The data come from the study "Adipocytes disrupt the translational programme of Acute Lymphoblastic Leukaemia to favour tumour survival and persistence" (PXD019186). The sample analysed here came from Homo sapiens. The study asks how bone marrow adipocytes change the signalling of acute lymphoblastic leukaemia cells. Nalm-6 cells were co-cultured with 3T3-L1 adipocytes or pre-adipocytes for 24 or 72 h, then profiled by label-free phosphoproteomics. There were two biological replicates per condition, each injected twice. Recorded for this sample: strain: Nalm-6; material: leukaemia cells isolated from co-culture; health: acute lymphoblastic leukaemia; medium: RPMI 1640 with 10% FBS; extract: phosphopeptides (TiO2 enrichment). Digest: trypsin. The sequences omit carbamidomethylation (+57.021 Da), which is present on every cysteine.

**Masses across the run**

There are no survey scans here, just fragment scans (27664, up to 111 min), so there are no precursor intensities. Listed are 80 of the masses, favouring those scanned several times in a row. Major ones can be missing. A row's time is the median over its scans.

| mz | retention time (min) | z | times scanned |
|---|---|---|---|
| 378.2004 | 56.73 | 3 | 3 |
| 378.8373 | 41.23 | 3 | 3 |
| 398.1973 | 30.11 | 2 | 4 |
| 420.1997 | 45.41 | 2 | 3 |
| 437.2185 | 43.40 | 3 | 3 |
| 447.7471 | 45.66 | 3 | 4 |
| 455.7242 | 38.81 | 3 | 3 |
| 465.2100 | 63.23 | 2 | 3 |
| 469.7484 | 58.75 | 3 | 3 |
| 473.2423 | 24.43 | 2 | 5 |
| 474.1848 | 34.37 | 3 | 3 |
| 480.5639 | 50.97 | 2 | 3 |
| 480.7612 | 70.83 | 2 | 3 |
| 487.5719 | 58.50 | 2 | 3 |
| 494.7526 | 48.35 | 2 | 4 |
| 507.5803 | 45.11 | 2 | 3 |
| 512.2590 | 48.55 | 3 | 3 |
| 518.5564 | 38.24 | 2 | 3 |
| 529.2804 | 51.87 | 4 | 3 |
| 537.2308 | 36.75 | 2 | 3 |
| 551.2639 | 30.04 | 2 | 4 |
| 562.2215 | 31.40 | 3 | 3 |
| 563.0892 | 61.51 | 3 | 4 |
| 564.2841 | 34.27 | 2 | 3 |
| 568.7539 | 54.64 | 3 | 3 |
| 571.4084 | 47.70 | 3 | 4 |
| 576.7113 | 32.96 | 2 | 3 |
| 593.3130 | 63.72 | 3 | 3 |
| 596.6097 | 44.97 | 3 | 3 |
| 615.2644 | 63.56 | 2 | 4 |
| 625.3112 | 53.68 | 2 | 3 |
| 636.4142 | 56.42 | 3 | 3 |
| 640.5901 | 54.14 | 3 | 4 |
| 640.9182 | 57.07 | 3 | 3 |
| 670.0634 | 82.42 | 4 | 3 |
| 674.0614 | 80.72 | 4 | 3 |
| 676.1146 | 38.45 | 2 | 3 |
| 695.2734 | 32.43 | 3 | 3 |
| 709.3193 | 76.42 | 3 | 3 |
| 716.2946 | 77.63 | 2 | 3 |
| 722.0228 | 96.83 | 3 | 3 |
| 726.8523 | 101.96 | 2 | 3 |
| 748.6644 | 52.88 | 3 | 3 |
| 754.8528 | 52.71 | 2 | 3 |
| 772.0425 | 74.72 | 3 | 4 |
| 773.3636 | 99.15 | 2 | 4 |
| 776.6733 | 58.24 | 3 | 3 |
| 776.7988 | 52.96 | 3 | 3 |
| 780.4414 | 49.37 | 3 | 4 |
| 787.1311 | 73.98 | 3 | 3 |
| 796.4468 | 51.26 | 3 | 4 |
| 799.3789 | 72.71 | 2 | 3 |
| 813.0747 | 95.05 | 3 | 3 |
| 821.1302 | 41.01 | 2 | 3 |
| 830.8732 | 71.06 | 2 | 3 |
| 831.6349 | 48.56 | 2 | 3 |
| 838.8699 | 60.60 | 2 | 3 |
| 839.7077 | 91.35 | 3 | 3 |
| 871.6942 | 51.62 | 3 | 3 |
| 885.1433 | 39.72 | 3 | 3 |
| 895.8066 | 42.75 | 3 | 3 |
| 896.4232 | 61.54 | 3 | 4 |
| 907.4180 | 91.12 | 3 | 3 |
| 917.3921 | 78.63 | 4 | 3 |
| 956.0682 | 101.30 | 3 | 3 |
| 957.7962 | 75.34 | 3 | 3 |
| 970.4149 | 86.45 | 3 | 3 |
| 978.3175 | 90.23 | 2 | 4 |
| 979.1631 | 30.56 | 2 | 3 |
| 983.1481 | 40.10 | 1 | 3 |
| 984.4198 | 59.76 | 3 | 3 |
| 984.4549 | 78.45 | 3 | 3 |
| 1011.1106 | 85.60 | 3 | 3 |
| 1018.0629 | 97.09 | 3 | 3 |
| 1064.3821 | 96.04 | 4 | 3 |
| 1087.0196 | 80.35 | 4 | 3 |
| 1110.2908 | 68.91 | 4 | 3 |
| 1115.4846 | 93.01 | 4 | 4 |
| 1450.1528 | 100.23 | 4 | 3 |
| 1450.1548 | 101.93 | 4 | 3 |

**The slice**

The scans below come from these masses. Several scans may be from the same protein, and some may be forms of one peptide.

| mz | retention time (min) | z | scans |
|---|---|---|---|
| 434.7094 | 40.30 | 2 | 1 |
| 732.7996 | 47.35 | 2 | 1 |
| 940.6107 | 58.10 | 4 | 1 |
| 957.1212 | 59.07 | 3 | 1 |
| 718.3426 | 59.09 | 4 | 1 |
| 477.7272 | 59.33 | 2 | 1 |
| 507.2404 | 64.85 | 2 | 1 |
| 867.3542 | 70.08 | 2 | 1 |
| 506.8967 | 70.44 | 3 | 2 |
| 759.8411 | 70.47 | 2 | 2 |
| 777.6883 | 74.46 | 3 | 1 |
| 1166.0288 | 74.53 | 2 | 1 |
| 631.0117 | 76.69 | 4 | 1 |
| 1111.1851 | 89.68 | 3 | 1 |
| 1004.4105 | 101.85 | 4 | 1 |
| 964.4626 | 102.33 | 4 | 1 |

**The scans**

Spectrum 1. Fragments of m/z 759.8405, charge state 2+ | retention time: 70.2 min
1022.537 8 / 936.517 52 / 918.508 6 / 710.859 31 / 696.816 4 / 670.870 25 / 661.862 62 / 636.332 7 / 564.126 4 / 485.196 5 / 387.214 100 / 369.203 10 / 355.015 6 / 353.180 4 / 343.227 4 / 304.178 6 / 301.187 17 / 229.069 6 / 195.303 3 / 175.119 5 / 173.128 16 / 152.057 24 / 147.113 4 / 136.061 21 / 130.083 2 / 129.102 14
Marked peaks: {"147.11": "y1+ +K", "301.19": "y3+ +PG", "304.18": "b2+ +RF", "485.20": "b3+ +T[Phospho]", "129.10": "y1-H2O+", "936.52": "y10-H3PO4+", "387.21": "b3-H3PO4+", "710.86": "precursor-H3PO4++"}
Peptide call: RFT[Phospho]PPSTALS[Phospho]PGK
Confidence in the match: 55%
Not ruled out: RFT[Phospho]PPS[Phospho]TALSPGK - 20%; RFT[Phospho]PPST[Phospho]ALSPGK - 15%
Protein: Runt-related transcription factor 1 (RUNX1, Q01196)

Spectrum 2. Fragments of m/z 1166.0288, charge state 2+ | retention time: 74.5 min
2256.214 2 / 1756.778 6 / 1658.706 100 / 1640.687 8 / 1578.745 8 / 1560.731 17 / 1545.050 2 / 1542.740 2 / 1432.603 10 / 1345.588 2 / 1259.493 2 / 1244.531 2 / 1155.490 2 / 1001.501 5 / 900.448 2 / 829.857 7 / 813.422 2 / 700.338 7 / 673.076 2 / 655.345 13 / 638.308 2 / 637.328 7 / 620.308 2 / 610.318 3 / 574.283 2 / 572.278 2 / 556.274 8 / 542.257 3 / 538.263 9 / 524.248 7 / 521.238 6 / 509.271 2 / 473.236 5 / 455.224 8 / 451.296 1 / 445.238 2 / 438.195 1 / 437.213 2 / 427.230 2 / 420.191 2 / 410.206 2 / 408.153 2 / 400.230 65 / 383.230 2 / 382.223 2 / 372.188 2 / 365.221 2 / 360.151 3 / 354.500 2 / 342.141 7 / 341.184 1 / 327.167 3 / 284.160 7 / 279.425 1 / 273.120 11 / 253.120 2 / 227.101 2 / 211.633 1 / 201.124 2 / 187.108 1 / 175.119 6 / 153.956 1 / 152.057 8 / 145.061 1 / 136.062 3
Marked peaks: {"175.12": "y1+ +R", "400.23": "y3+ +PQ", "572.28": "y5+ +GD", "700.34": "y6+ +Q", "813.42": "y7+ +I", "900.45": "y8+ +S", "1001.50": "y9+ +T", "1244.53": "y10+ +Y[Phospho]", "1345.59": "y11+ +T", "1432.60": "y12+ +S", "1658.71": "y14+ +PE", "829.86": "y14++", "145.06": "b2+ +SG", "273.12": "b3+ +Q", "360.15": "b4+ +S", "473.24": "b5+ +L", "574.28": "b6+ +T", "382.22": "y3-H2O+", "1640.69": "y14-H2O+", "342.14": "b4-H2O+", "455.22": "b5-H2O+", "556.27": "b6-H2O+", "655.35": "b7-H2O+", "445.24": "a5+", "201.12": "internal SL", "227.10": "internal PE"}
Peptide call: SGQSLTVPESTY[Phospho]TSIQGDPQR
Confidence in the match: 75%
Not ruled out: SGQSLTVPEST[Phospho]YTSIQGDPQR - 15%; SGQSLTVPESTYT[Phospho]SIQGDPQR - 5%
Protein: Phosphoprotein associated with glycosphingolipid-enriched microdomains 1 (PAG1, Q9NWQ8)

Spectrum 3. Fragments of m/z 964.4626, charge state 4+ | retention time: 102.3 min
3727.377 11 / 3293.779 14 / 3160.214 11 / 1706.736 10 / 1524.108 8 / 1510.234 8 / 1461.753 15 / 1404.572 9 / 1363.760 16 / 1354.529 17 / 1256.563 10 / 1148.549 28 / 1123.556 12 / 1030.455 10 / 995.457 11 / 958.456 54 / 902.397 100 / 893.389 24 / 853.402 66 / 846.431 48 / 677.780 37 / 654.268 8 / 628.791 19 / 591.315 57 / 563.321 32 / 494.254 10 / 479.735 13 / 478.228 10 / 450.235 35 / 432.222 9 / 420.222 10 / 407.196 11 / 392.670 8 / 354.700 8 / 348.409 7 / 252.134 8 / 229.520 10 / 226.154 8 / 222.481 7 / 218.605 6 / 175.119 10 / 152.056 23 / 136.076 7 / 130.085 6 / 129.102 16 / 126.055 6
Marked peaks: {"175.12": "y1+ +R", "420.22": "y4+ +TGS", "846.43": "y8+", "677.78": "y12++", "1706.74": "y16+", "902.40": "y17++ +P", "226.15": "b2+ +KP", "1123.56": "b11+", "1461.75": "b15+", "1256.56": "y12-H3PO4+", "628.79": "y12-H3PO4++", "853.40": "y17-H3PO4++", "893.39": "y17-H2O++", "1148.55": "y23-H3PO4++", "1363.76": "b15-H3PO4+", "252.13": "internal PPG", "407.20": "internal PPPD", "450.24": "internal PPPSA", "478.23": "internal PPPDA", "563.32": "internal PPPSAL", "591.32": "internal PPPDAL"}
Peptide call: KPPGT[Phospho]PPPSALPLGAPPPDALPPGPTPEDS[Phospho]PSLETGSR
Confidence in the match: 40%
Not ruled out: KPPGTPPPS[Phospho]ALPLGAPPPDALPPGPTPEDS[Phospho]PSLETGSR - 15%; other - 45%
Protein: Golgi reassembly-stacking protein 1 (GORASP1, Q9BQQ3), if the peptide is right

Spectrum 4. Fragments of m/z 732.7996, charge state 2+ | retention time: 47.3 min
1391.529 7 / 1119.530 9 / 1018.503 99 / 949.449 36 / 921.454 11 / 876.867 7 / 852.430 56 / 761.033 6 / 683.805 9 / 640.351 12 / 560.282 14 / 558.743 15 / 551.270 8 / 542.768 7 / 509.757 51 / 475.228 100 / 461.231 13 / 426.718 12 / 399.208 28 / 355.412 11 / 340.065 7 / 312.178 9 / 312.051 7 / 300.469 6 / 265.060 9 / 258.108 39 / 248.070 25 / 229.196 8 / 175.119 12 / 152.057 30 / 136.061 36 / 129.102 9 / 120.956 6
Marked peaks: {"175.12": "y1+ +R", "312.18": "y2+ +H", "399.21": "y3+ +S", "640.35": "y5+ +QI", "852.43": "y7+ +PD", "426.72": "y7++", "558.74": "y9++ +PS[Phospho]", "248.07": "b2+ +SC", "921.45": "y8-H3PO4+", "461.23": "y8-H3PO4++", "1018.50": "y9-H3PO4+", "509.76": "y9-H3PO4++", "560.28": "y10-H3PO4++", "683.81": "precursor-H3PO4++", "265.06": "internal PS[Phospho]"}
Peptide call: SCTPS[Phospho]PDQISHR
Confidence in the match: 99%
Not ruled out: -
Protein: Zinc finger CCCH-type antiviral protein 1 (ZC3HAV1, Q7Z2W4)

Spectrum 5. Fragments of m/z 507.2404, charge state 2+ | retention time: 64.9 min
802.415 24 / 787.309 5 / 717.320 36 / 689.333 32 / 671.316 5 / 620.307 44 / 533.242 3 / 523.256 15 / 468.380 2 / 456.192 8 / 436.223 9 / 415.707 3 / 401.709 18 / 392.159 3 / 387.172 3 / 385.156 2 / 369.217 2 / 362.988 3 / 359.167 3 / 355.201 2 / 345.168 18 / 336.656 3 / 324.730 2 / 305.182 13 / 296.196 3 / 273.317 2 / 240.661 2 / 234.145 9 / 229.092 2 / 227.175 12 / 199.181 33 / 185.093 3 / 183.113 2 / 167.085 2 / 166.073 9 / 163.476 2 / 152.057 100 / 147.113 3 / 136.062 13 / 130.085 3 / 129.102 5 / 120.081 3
Marked peaks: {"147.11": "y1+ +K", "234.15": "y2+ +S", "305.18": "y3+ +A", "436.22": "y4+ +M", "523.26": "y5+ +S", "620.31": "y6+ +P", "787.31": "y7+ +S[Phospho]", "227.18": "b2+ +IL", "129.10": "y1-H2O+", "130.09": "y1-NH3+", "689.33": "y7-H3PO4+", "345.17": "y7-H3PO4++", "385.16": "y7-H2O++", "802.42": "y8-H3PO4+", "401.71": "y8-H3PO4++", "296.20": "b3-H3PO4+", "199.18": "a2+", "185.09": "internal PS", "387.17": "internal PSMA"}
Peptide call: ILS[Phospho]PSMASK
Confidence in the match: 99%
Not ruled out: -
Protein: Transforming acidic coiled-coil-containing protein 3 (TACC3, Q9Y6A5)

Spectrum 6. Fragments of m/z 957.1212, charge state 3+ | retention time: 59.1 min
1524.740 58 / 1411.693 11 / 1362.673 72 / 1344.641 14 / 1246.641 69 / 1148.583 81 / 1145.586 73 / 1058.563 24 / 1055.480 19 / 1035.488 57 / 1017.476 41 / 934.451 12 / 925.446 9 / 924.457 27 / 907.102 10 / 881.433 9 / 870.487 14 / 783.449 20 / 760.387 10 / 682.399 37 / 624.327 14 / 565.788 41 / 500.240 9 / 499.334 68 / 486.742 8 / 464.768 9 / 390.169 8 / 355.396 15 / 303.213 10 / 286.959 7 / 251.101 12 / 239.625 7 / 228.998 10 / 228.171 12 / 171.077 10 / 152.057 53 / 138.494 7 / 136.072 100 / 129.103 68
Marked peaks: {"303.21": "y2+ +RK", "499.33": "y4+ +PV", "881.43": "y8+", "1055.48": "y10+ +SS", "1344.64": "y13+ +TST", "228.17": "b2+ +KV", "760.39": "b8+", "934.45": "b10+ +SS", "1035.49": "b11+ +T", "1148.58": "b12+ +L", "624.33": "b13++ +V", "1362.67": "b14+ +D", "129.10": "y1-H2O+", "682.40": "y7-H3PO4+", "783.45": "y8-H3PO4+", "870.49": "y9-H3PO4+", "1058.56": "y11-H3PO4+", "1145.59": "y12-H3PO4+", "1246.64": "y13-H3PO4+", "1524.74": "y15-H3PO4+", "1017.48": "b11-H2O+", "565.79": "b12-H2O++", "924.46": "precursor-H3PO4+++"}
Peptide call: KVTGTEGSSSTLVDYTSTSSTGGS[Phospho]PVRK
Confidence in the match: 99%
Not ruled out: -
Protein: E3 ubiquitin-protein ligase RBBP6 (RBBP6, Q7Z6E9)

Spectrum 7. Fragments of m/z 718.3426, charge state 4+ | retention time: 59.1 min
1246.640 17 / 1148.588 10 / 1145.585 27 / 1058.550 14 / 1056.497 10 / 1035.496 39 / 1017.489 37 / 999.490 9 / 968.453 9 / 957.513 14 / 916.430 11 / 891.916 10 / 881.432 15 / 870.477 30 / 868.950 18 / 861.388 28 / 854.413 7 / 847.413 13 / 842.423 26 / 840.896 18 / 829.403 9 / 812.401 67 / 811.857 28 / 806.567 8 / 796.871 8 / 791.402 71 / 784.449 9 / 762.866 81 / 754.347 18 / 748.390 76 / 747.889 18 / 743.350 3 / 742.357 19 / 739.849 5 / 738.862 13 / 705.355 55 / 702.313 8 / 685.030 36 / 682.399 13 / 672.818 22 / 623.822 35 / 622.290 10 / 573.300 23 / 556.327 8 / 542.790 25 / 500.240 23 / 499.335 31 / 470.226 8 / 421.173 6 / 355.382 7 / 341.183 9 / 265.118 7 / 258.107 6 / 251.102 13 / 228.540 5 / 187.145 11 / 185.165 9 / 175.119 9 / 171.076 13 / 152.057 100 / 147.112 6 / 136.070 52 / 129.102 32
Marked peaks: {"147.11": "y1+ +K", "499.34": "y4+ +PVR", "881.43": "y8+", "968.45": "y9+ +S", "622.29": "y12++ +STS", "672.82": "y13++ +T", "754.35": "y14++ +Y", "811.86": "y15++ +D", "861.39": "y16++ +V", "847.41": "b9+", "1035.50": "b11+ +ST", "1148.59": "b12+ +L", "129.10": "y1-H2O+", "705.36": "y6-H2O+", "682.40": "y7-H3PO4+", "870.48": "y9-H3PO4+", "957.51": "y10-H3PO4+", "1058.55": "y11-H3PO4+", "1145.59": "y12-H3PO4+", "573.30": "y12-H3PO4++", "1246.64": "y13-H3PO4+", "623.82": "y13-H3PO4++", "762.87": "y15-H3PO4++", "812.40": "y16-H3PO4++", "868.95": "y17-H3PO4++", "743.35": "b8-NH3+", "829.40": "b9-H2O+", "916.43": "b10-H2O+", "1017.49": "b11-H2O+", "265.12": "internal YT"}
Peptide call: KVTGTEGSSSTLVDYTSTSSTGGS[Phospho]PVRK with an M+1 precursor
Confidence in the match: 95%
Not ruled out: -
Protein: E3 ubiquitin-protein ligase RBBP6 (RBBP6, Q7Z6E9)

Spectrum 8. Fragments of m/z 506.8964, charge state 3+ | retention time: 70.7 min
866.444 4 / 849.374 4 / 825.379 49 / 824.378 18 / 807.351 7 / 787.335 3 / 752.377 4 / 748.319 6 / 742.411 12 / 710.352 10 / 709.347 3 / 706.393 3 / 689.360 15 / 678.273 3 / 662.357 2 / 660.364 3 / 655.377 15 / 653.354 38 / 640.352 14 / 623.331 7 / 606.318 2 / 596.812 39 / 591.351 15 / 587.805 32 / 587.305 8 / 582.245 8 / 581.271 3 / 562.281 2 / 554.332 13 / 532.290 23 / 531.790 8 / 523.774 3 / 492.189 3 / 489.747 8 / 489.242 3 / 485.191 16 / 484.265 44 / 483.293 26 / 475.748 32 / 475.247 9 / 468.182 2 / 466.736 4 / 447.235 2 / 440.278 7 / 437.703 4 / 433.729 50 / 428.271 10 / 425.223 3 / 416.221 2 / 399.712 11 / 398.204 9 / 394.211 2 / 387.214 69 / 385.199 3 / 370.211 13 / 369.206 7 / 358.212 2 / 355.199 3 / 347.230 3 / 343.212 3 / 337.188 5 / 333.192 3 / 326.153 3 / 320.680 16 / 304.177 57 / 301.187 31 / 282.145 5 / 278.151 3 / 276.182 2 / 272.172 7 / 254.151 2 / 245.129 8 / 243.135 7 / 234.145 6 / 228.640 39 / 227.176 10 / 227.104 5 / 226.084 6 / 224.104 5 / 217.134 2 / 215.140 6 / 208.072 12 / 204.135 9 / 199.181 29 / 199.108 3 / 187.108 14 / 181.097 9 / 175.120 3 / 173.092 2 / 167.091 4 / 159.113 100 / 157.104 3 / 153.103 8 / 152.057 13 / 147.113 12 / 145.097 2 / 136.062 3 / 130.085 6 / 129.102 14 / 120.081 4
Marked peaks: {"147.11": "y1+ +K", "204.14": "y2+ +G", "301.19": "y3+ +P", "468.18": "y4+ +S[Phospho]", "581.27": "y5+ +L", "304.18": "b2+ +RF", "485.19": "b3+ +T[Phospho]", "582.25": "b4+ +P", "129.10": "y1-H2O+", "130.09": "y1-NH3+", "187.11": "y2-NH3+", "370.21": "y4-H3PO4+", "226.08": "y4-NH3++", "483.29": "y5-H3PO4+", "554.33": "y6-H3PO4+", "655.38": "y7-H3PO4+", "742.41": "y8-H3PO4+", "387.21": "b3-H3PO4+", "484.27": "b4-H3PO4+", "748.32": "b6-H2O+", "849.37": "b7-H2O+", "385.20": "b7-H3PO4++", "678.27": "b12-NH3++", "276.18": "a2+", "282.15": "internal PPS", "120.08": "immonium F"}
Peptide call: RFT[Phospho]PPSTALS[Phospho]PGK
Confidence in the match: 99%
Not ruled out: -
Protein: Runt-related transcription factor 1 (RUNX1, Q01196)

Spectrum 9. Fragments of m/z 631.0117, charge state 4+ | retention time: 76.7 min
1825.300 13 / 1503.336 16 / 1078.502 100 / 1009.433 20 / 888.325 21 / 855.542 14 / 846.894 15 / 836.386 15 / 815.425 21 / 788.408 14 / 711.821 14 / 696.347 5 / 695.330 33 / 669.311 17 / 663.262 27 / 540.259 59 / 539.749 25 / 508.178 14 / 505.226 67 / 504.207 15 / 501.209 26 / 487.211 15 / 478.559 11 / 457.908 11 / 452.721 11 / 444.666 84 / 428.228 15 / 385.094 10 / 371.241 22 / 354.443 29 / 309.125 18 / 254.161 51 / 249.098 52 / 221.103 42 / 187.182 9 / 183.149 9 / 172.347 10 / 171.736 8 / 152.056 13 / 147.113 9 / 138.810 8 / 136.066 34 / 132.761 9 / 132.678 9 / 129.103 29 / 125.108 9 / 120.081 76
Marked peaks: {"540.26": "y4+", "669.31": "y5+ +E", "249.10": "b2+ +[Gln->pyro-Glu]-QH", "508.18": "b5+ +SGD", "888.33": "b8+ +HEN", "444.67": "b8++", "501.21": "b9++ +L", "1078.50": "y9-H3PO4+", "539.75": "y9-H3PO4++", "711.82": "y12-H3PO4++", "221.10": "a2+", "120.08": "immonium F"}
Peptide call: [Gln->pyro-Glu]-QHSGDHENLMNVPS[Phospho]DKEMFSR
Confidence in the match: 90%
Not ruled out: -
Protein: Phosphoprotein associated with glycosphingolipid-enriched microdomains 1 (PAG1, Q9NWQ8)

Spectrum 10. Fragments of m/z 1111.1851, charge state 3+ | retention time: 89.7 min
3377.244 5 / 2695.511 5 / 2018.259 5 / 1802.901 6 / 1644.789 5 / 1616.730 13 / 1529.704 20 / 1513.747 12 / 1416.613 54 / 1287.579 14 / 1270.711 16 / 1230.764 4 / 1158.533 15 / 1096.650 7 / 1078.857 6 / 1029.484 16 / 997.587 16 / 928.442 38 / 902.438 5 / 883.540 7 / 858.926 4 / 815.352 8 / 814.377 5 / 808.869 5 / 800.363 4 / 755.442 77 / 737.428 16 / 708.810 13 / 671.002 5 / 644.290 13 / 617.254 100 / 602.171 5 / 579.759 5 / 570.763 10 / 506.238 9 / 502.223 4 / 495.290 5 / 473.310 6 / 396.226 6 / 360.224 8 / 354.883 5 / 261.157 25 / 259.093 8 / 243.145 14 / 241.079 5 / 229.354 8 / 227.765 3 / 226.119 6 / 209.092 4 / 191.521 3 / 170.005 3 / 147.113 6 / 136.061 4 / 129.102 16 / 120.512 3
Marked peaks: {"147.11": "y1+ +K", "261.16": "y2+ +N", "360.22": "y3+ +V", "473.31": "y4+ +L", "755.44": "y7+ +PGQ", "883.54": "y8+ +K", "997.59": "y9+ +N", "1096.65": "y10+ +V", "1270.71": "y12+ +SS", "1513.75": "y13+ +Y[Phospho]", "1644.79": "y14+ +M", "502.22": "b4+", "617.25": "b5+ +D", "815.35": "b7+ +PT", "928.44": "b8+ +L", "1029.48": "b9+ +T", "1158.53": "b10+ +E", "1287.58": "b11+ +E", "644.29": "b11++", "1416.61": "b12+ +E", "708.81": "b12++", "1529.70": "b13+ +I", "1616.73": "b14+ +S", "808.87": "b14++", "129.10": "y1-H2O+", "243.15": "y2-H2O+", "814.38": "y14-NH3++", "506.24": "b9-H2O++", "570.76": "b10-H2O++", "800.36": "b14-NH3++", "259.09": "internal EE", "396.23": "internal PGQL", "495.29": "internal PGQLV"}
Peptide call: SREEDPTLTEEEISAMY[Phospho]SSVNKPGQLVNK
Confidence in the match: 98%
Not ruled out: -
Protein: Phosphoprotein associated with glycosphingolipid-enriched microdomains 1 (PAG1, Q9NWQ8)

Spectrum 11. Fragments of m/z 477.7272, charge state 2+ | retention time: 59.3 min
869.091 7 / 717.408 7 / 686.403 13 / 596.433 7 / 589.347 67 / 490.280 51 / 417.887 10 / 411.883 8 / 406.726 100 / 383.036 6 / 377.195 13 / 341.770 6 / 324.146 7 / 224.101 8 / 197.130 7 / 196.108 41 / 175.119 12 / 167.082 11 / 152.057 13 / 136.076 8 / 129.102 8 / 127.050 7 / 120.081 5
Marked peaks: {"175.12": "y1+ +R", "377.20": "y3+ +MA", "490.28": "y4+ +I", "589.35": "y5+ +V", "686.40": "y6+ +P"}
Peptide call: TS[Phospho]PVIMAR
Confidence in the match: 85%
Not ruled out: T[Phospho]SPVIMAR - 15%
Protein: Rho guanine nucleotide exchange factor 11 (ARHGEF11, O15085)

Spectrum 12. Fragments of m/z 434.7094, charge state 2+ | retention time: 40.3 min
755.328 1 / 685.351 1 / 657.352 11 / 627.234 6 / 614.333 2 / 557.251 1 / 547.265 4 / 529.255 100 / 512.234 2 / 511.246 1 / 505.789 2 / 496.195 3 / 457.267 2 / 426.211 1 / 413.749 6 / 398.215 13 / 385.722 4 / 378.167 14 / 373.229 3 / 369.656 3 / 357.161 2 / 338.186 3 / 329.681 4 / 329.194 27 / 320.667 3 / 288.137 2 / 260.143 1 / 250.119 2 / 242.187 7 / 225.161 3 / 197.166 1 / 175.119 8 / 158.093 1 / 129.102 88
Marked peaks: {"175.12": "y1+ +R", "329.19": "y3+ +PG", "496.20": "y4+ +S[Phospho]", "627.23": "y5+ +M", "755.33": "y6+ +K", "378.17": "y6++", "242.19": "b2+ +LK", "373.23": "b3+ +M", "158.09": "y1-NH3+", "398.22": "y4-H3PO4+", "529.26": "y5-H3PO4+", "657.35": "y6-H3PO4+", "369.66": "y6-NH3++", "225.16": "b2-NH3+", "385.72": "precursor-H3PO4++", "260.14": "internal KM"}
Peptide call: LKMS[Phospho]PGR
Confidence in the match: 99%
Not ruled out: -
Protein: Transcription factor 20 (TCF20, Q9UGU0)

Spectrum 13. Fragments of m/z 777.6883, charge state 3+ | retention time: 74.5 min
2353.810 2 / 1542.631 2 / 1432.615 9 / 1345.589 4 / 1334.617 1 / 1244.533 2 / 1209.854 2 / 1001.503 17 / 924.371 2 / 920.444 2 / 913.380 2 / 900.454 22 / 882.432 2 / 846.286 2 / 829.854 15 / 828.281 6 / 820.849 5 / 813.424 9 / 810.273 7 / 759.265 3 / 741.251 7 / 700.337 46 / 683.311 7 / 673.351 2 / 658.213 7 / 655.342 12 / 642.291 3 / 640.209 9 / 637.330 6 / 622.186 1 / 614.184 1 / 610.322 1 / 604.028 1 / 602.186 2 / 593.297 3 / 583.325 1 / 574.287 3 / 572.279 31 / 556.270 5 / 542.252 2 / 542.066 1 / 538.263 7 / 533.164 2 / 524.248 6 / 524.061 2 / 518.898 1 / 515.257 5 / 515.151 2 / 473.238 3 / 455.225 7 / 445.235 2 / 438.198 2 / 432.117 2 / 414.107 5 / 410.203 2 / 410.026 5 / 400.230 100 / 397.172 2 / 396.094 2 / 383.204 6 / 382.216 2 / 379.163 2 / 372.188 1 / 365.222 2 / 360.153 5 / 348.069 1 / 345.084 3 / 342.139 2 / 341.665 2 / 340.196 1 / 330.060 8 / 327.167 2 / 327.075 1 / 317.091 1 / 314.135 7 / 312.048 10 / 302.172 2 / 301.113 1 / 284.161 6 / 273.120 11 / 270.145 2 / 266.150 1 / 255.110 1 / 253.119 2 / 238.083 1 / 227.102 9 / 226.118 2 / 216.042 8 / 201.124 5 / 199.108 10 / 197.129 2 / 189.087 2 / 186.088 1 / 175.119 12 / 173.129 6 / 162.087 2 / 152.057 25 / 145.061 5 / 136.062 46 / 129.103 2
Marked peaks: {"175.12": "y1+ +R", "400.23": "y3+ +PQ", "515.26": "y4+ +D", "572.28": "y5+ +G", "700.34": "y6+ +Q", "813.42": "y7+ +I", "900.45": "y8+ +S", "1001.50": "y9+ +T", "1244.53": "y10+ +Y[Phospho]", "1345.59": "y11+ +T", "1432.62": "y12+ +S", "829.85": "y14++ +PE", "145.06": "b2+ +SG", "273.12": "b3+ +Q", "360.15": "b4+ +S", "473.24": "b5+ +L", "574.29": "b6+ +T", "673.35": "b7+ +V", "383.20": "y3-NH3+", "683.31": "y6-NH3+", "341.67": "y6-H2O++", "820.85": "y14-H2O++", "255.11": "b3-H2O+", "342.14": "b4-H2O+", "455.23": "b5-H2O+", "556.27": "b6-H2O+", "655.34": "b7-H2O+", "173.13": "internal SL-CO", "186.09": "internal GQ", "189.09": "internal ST", "197.13": "internal VP", "199.11": "internal PE-CO", "201.12": "internal SL", "226.12": "internal PQ", "227.10": "internal PE", "284.16": "internal SLT-H2O", "301.11": "internal QGD", "302.17": "internal SLT", "314.14": "internal PES", "317.09": "internal TY[Phospho]-CO", "327.08": "internal TY[Phospho]-H2O", "345.08": "internal TY[Phospho]", "414.11": "internal STY[Phospho]-H2O", "432.12": "internal STY[Phospho]", "533.16": "internal STY[Phospho]T", "658.21": "internal PESTY[Phospho]", "759.27": "internal PESTY[Phospho]T", "216.04": "immonium Y(ph)"}
Peptide call: SGQSLTVPESTY[Phospho]TSIQGDPQR
Confidence in the match: 98%
Not ruled out: -
Protein: Phosphoprotein associated with glycosphingolipid-enriched microdomains 1 (PAG1, Q9NWQ8)

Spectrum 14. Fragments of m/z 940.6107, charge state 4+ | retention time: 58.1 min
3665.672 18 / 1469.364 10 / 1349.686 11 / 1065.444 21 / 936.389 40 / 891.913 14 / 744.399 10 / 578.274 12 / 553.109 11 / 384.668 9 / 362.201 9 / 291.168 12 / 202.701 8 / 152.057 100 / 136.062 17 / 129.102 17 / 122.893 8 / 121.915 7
Marked peaks: {"291.17": "y3+ +SGK", "362.20": "y4+ +A", "578.27": "y6+ +SE", "936.39": "y9+ +DDQ", "1065.44": "y10+ +E", "129.10": "y1-H2O+"}
Peptide call: FKPHPS[Phospho]NM[Oxidation]MSKLS[Phospho]SEDEEEDEAEDDQSEASGK
Confidence in the match: 10%
Not ruled out: FKPHPS[Phospho]NMM[Oxidation]S[Phospho]KLSSEDEEEDEAEDDQSEASGK - 10%; FKPHPS[Phospho]NM[Oxidation]MSKLSS[Phospho]EDEEEDEAEDDQSEASGK - 10%; FKPHPS[Phospho]NM[Oxidation]MS[Phospho]KLSSEDEEEDEAEDDQSEASGK - 10%; other - 60%
Protein: Neuroguidin (NGDN, Q8NEJ9), if the peptide is right

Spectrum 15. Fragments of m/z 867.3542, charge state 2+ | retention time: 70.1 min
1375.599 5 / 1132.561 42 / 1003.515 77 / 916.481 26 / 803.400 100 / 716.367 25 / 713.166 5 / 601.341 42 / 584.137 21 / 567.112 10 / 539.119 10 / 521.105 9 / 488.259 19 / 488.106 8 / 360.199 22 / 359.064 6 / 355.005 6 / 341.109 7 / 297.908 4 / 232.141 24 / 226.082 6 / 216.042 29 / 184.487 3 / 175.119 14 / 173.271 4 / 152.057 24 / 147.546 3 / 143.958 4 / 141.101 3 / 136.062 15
Marked peaks: {"175.12": "y1+ +R", "232.14": "y2+ +G", "360.20": "y3+ +Q", "488.26": "y4+ +Q", "601.34": "y5+ +L", "716.37": "y6+ +D", "803.40": "y7+ +S", "916.48": "y8+ +I", "1003.52": "y9+ +S", "1132.56": "y10+ +E", "1375.60": "y11+ +Y[Phospho]", "226.08": "b2-H2O+", "341.11": "b3-H2O+", "584.14": "b4-H2O+", "359.06": "internal DY[Phospho]", "488.11": "internal DY[Phospho]E", "216.04": "immonium Y(ph)"}
Peptide call: ENDY[Phospho]ESISDLQQGR
Confidence in the match: 99%
Not ruled out: -
Protein: Phosphoprotein associated with glycosphingolipid-enriched microdomains 1 (PAG1, Q9NWQ8)

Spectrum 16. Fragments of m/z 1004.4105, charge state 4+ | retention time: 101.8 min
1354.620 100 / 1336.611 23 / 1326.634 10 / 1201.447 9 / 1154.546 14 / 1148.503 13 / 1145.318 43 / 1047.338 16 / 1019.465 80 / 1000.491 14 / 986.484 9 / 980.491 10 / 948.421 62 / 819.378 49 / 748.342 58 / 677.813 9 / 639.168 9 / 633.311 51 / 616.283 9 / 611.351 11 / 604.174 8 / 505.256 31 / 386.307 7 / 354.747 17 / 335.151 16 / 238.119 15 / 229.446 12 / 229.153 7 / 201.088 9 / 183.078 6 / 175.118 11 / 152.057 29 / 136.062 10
Marked peaks: {"175.12": "y1+ +R", "335.15": "y2+ +C", "505.26": "y4+ +GL", "633.31": "y5+ +Q", "748.34": "y6+ +D", "819.38": "y7+ +A", "948.42": "y8+ +E", "1019.47": "y9+ +A", "1148.50": "y10+ +E", "201.09": "b2+ +EA", "1354.62": "b12+", "677.81": "b12++", "616.28": "y5-NH3+", "183.08": "b2-H2O+", "1336.61": "b12-H2O+", "639.17": "internal PSDS[Phospho]GD"}
Peptide call: EAPERPSLEDTEPSDS[Phospho]GDEMMDPASLEAEADQGLCR
Confidence in the match: 35%
Not ruled out: EAPERPSLEDTEPSDSGDEMMDPAS[Phospho]LEAEADQGLCR - 30%; EAPERPSLEDTEPS[Phospho]DSGDEMMDPASLEAEADQGLCR - 20%
Protein: Non-structural maintenance of chromosomes element 4 homolog A (NSMCE4A, Q9NXX6)

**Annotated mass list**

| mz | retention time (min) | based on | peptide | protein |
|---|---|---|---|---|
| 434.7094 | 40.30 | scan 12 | LKMS[Phospho]PGR | TCF20 |
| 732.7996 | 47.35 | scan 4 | SCTPS[Phospho]PDQISHR | ZC3HAV1 |
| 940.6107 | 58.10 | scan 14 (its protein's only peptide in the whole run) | FKPHPS[Phospho]NM[Oxidation]MSKLS[Phospho]SEDEEEDEAEDDQSEASGK (only a guess) | NGDN, if the peptide is right (rests on one peptide) |
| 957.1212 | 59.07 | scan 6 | KVTGTEGSSSTLVDYTSTSSTGGS[Phospho]PVRK | RBBP6 |
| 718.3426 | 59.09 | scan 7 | KVTGTEGSSSTLVDYTSTSSTGGS[Phospho]PVRK with an M+1 precursor | RBBP6 |
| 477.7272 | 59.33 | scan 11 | TS[Phospho]PVIMAR (site uncertain) | ARHGEF11 |
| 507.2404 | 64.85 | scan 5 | ILS[Phospho]PSMASK | TACC3 |
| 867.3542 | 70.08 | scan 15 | ENDY[Phospho]ESISDLQQGR | PAG1 |
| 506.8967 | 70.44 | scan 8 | RFT[Phospho]PPSTALS[Phospho]PGK | RUNX1 |
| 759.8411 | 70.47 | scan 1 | RFT[Phospho]PPSTALS[Phospho]PGK (site uncertain) | RUNX1 |
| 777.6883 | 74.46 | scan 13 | SGQSLTVPESTY[Phospho]TSIQGDPQR | PAG1 |
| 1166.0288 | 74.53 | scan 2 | SGQSLTVPESTY[Phospho]TSIQGDPQR (site uncertain) | PAG1 |
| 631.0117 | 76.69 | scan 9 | [Gln->pyro-Glu]-QHSGDHENLMNVPS[Phospho]DKEMFSR | PAG1 |
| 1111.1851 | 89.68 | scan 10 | SREEDPTLTEEEISAMY[Phospho]SSVNKPGQLVNK | PAG1 |
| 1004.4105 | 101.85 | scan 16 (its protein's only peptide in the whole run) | EAPERPSLEDTEPSDS[Phospho]GDEMMDPASLEAEADQGLCR (site uncertain) | NSMCE4A (rests on one peptide) |
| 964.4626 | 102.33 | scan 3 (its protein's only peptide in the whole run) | KPPGT[Phospho]PPPSALPLGAPPPDALPPGPTPEDS[Phospho]PSLETGSR (only a guess) | GORASP1, if the peptide is right (rests on one peptide) |

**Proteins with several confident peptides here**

- Scans 2, 9, 10, 13 and 15: 4 peptides of Phosphoprotein associated with glycosphingolipid-enriched microdomains 1 (PAG1, Q9NWQ8). These scans cover residues 48-68, 301-350 and 414-427 of its 432 residues.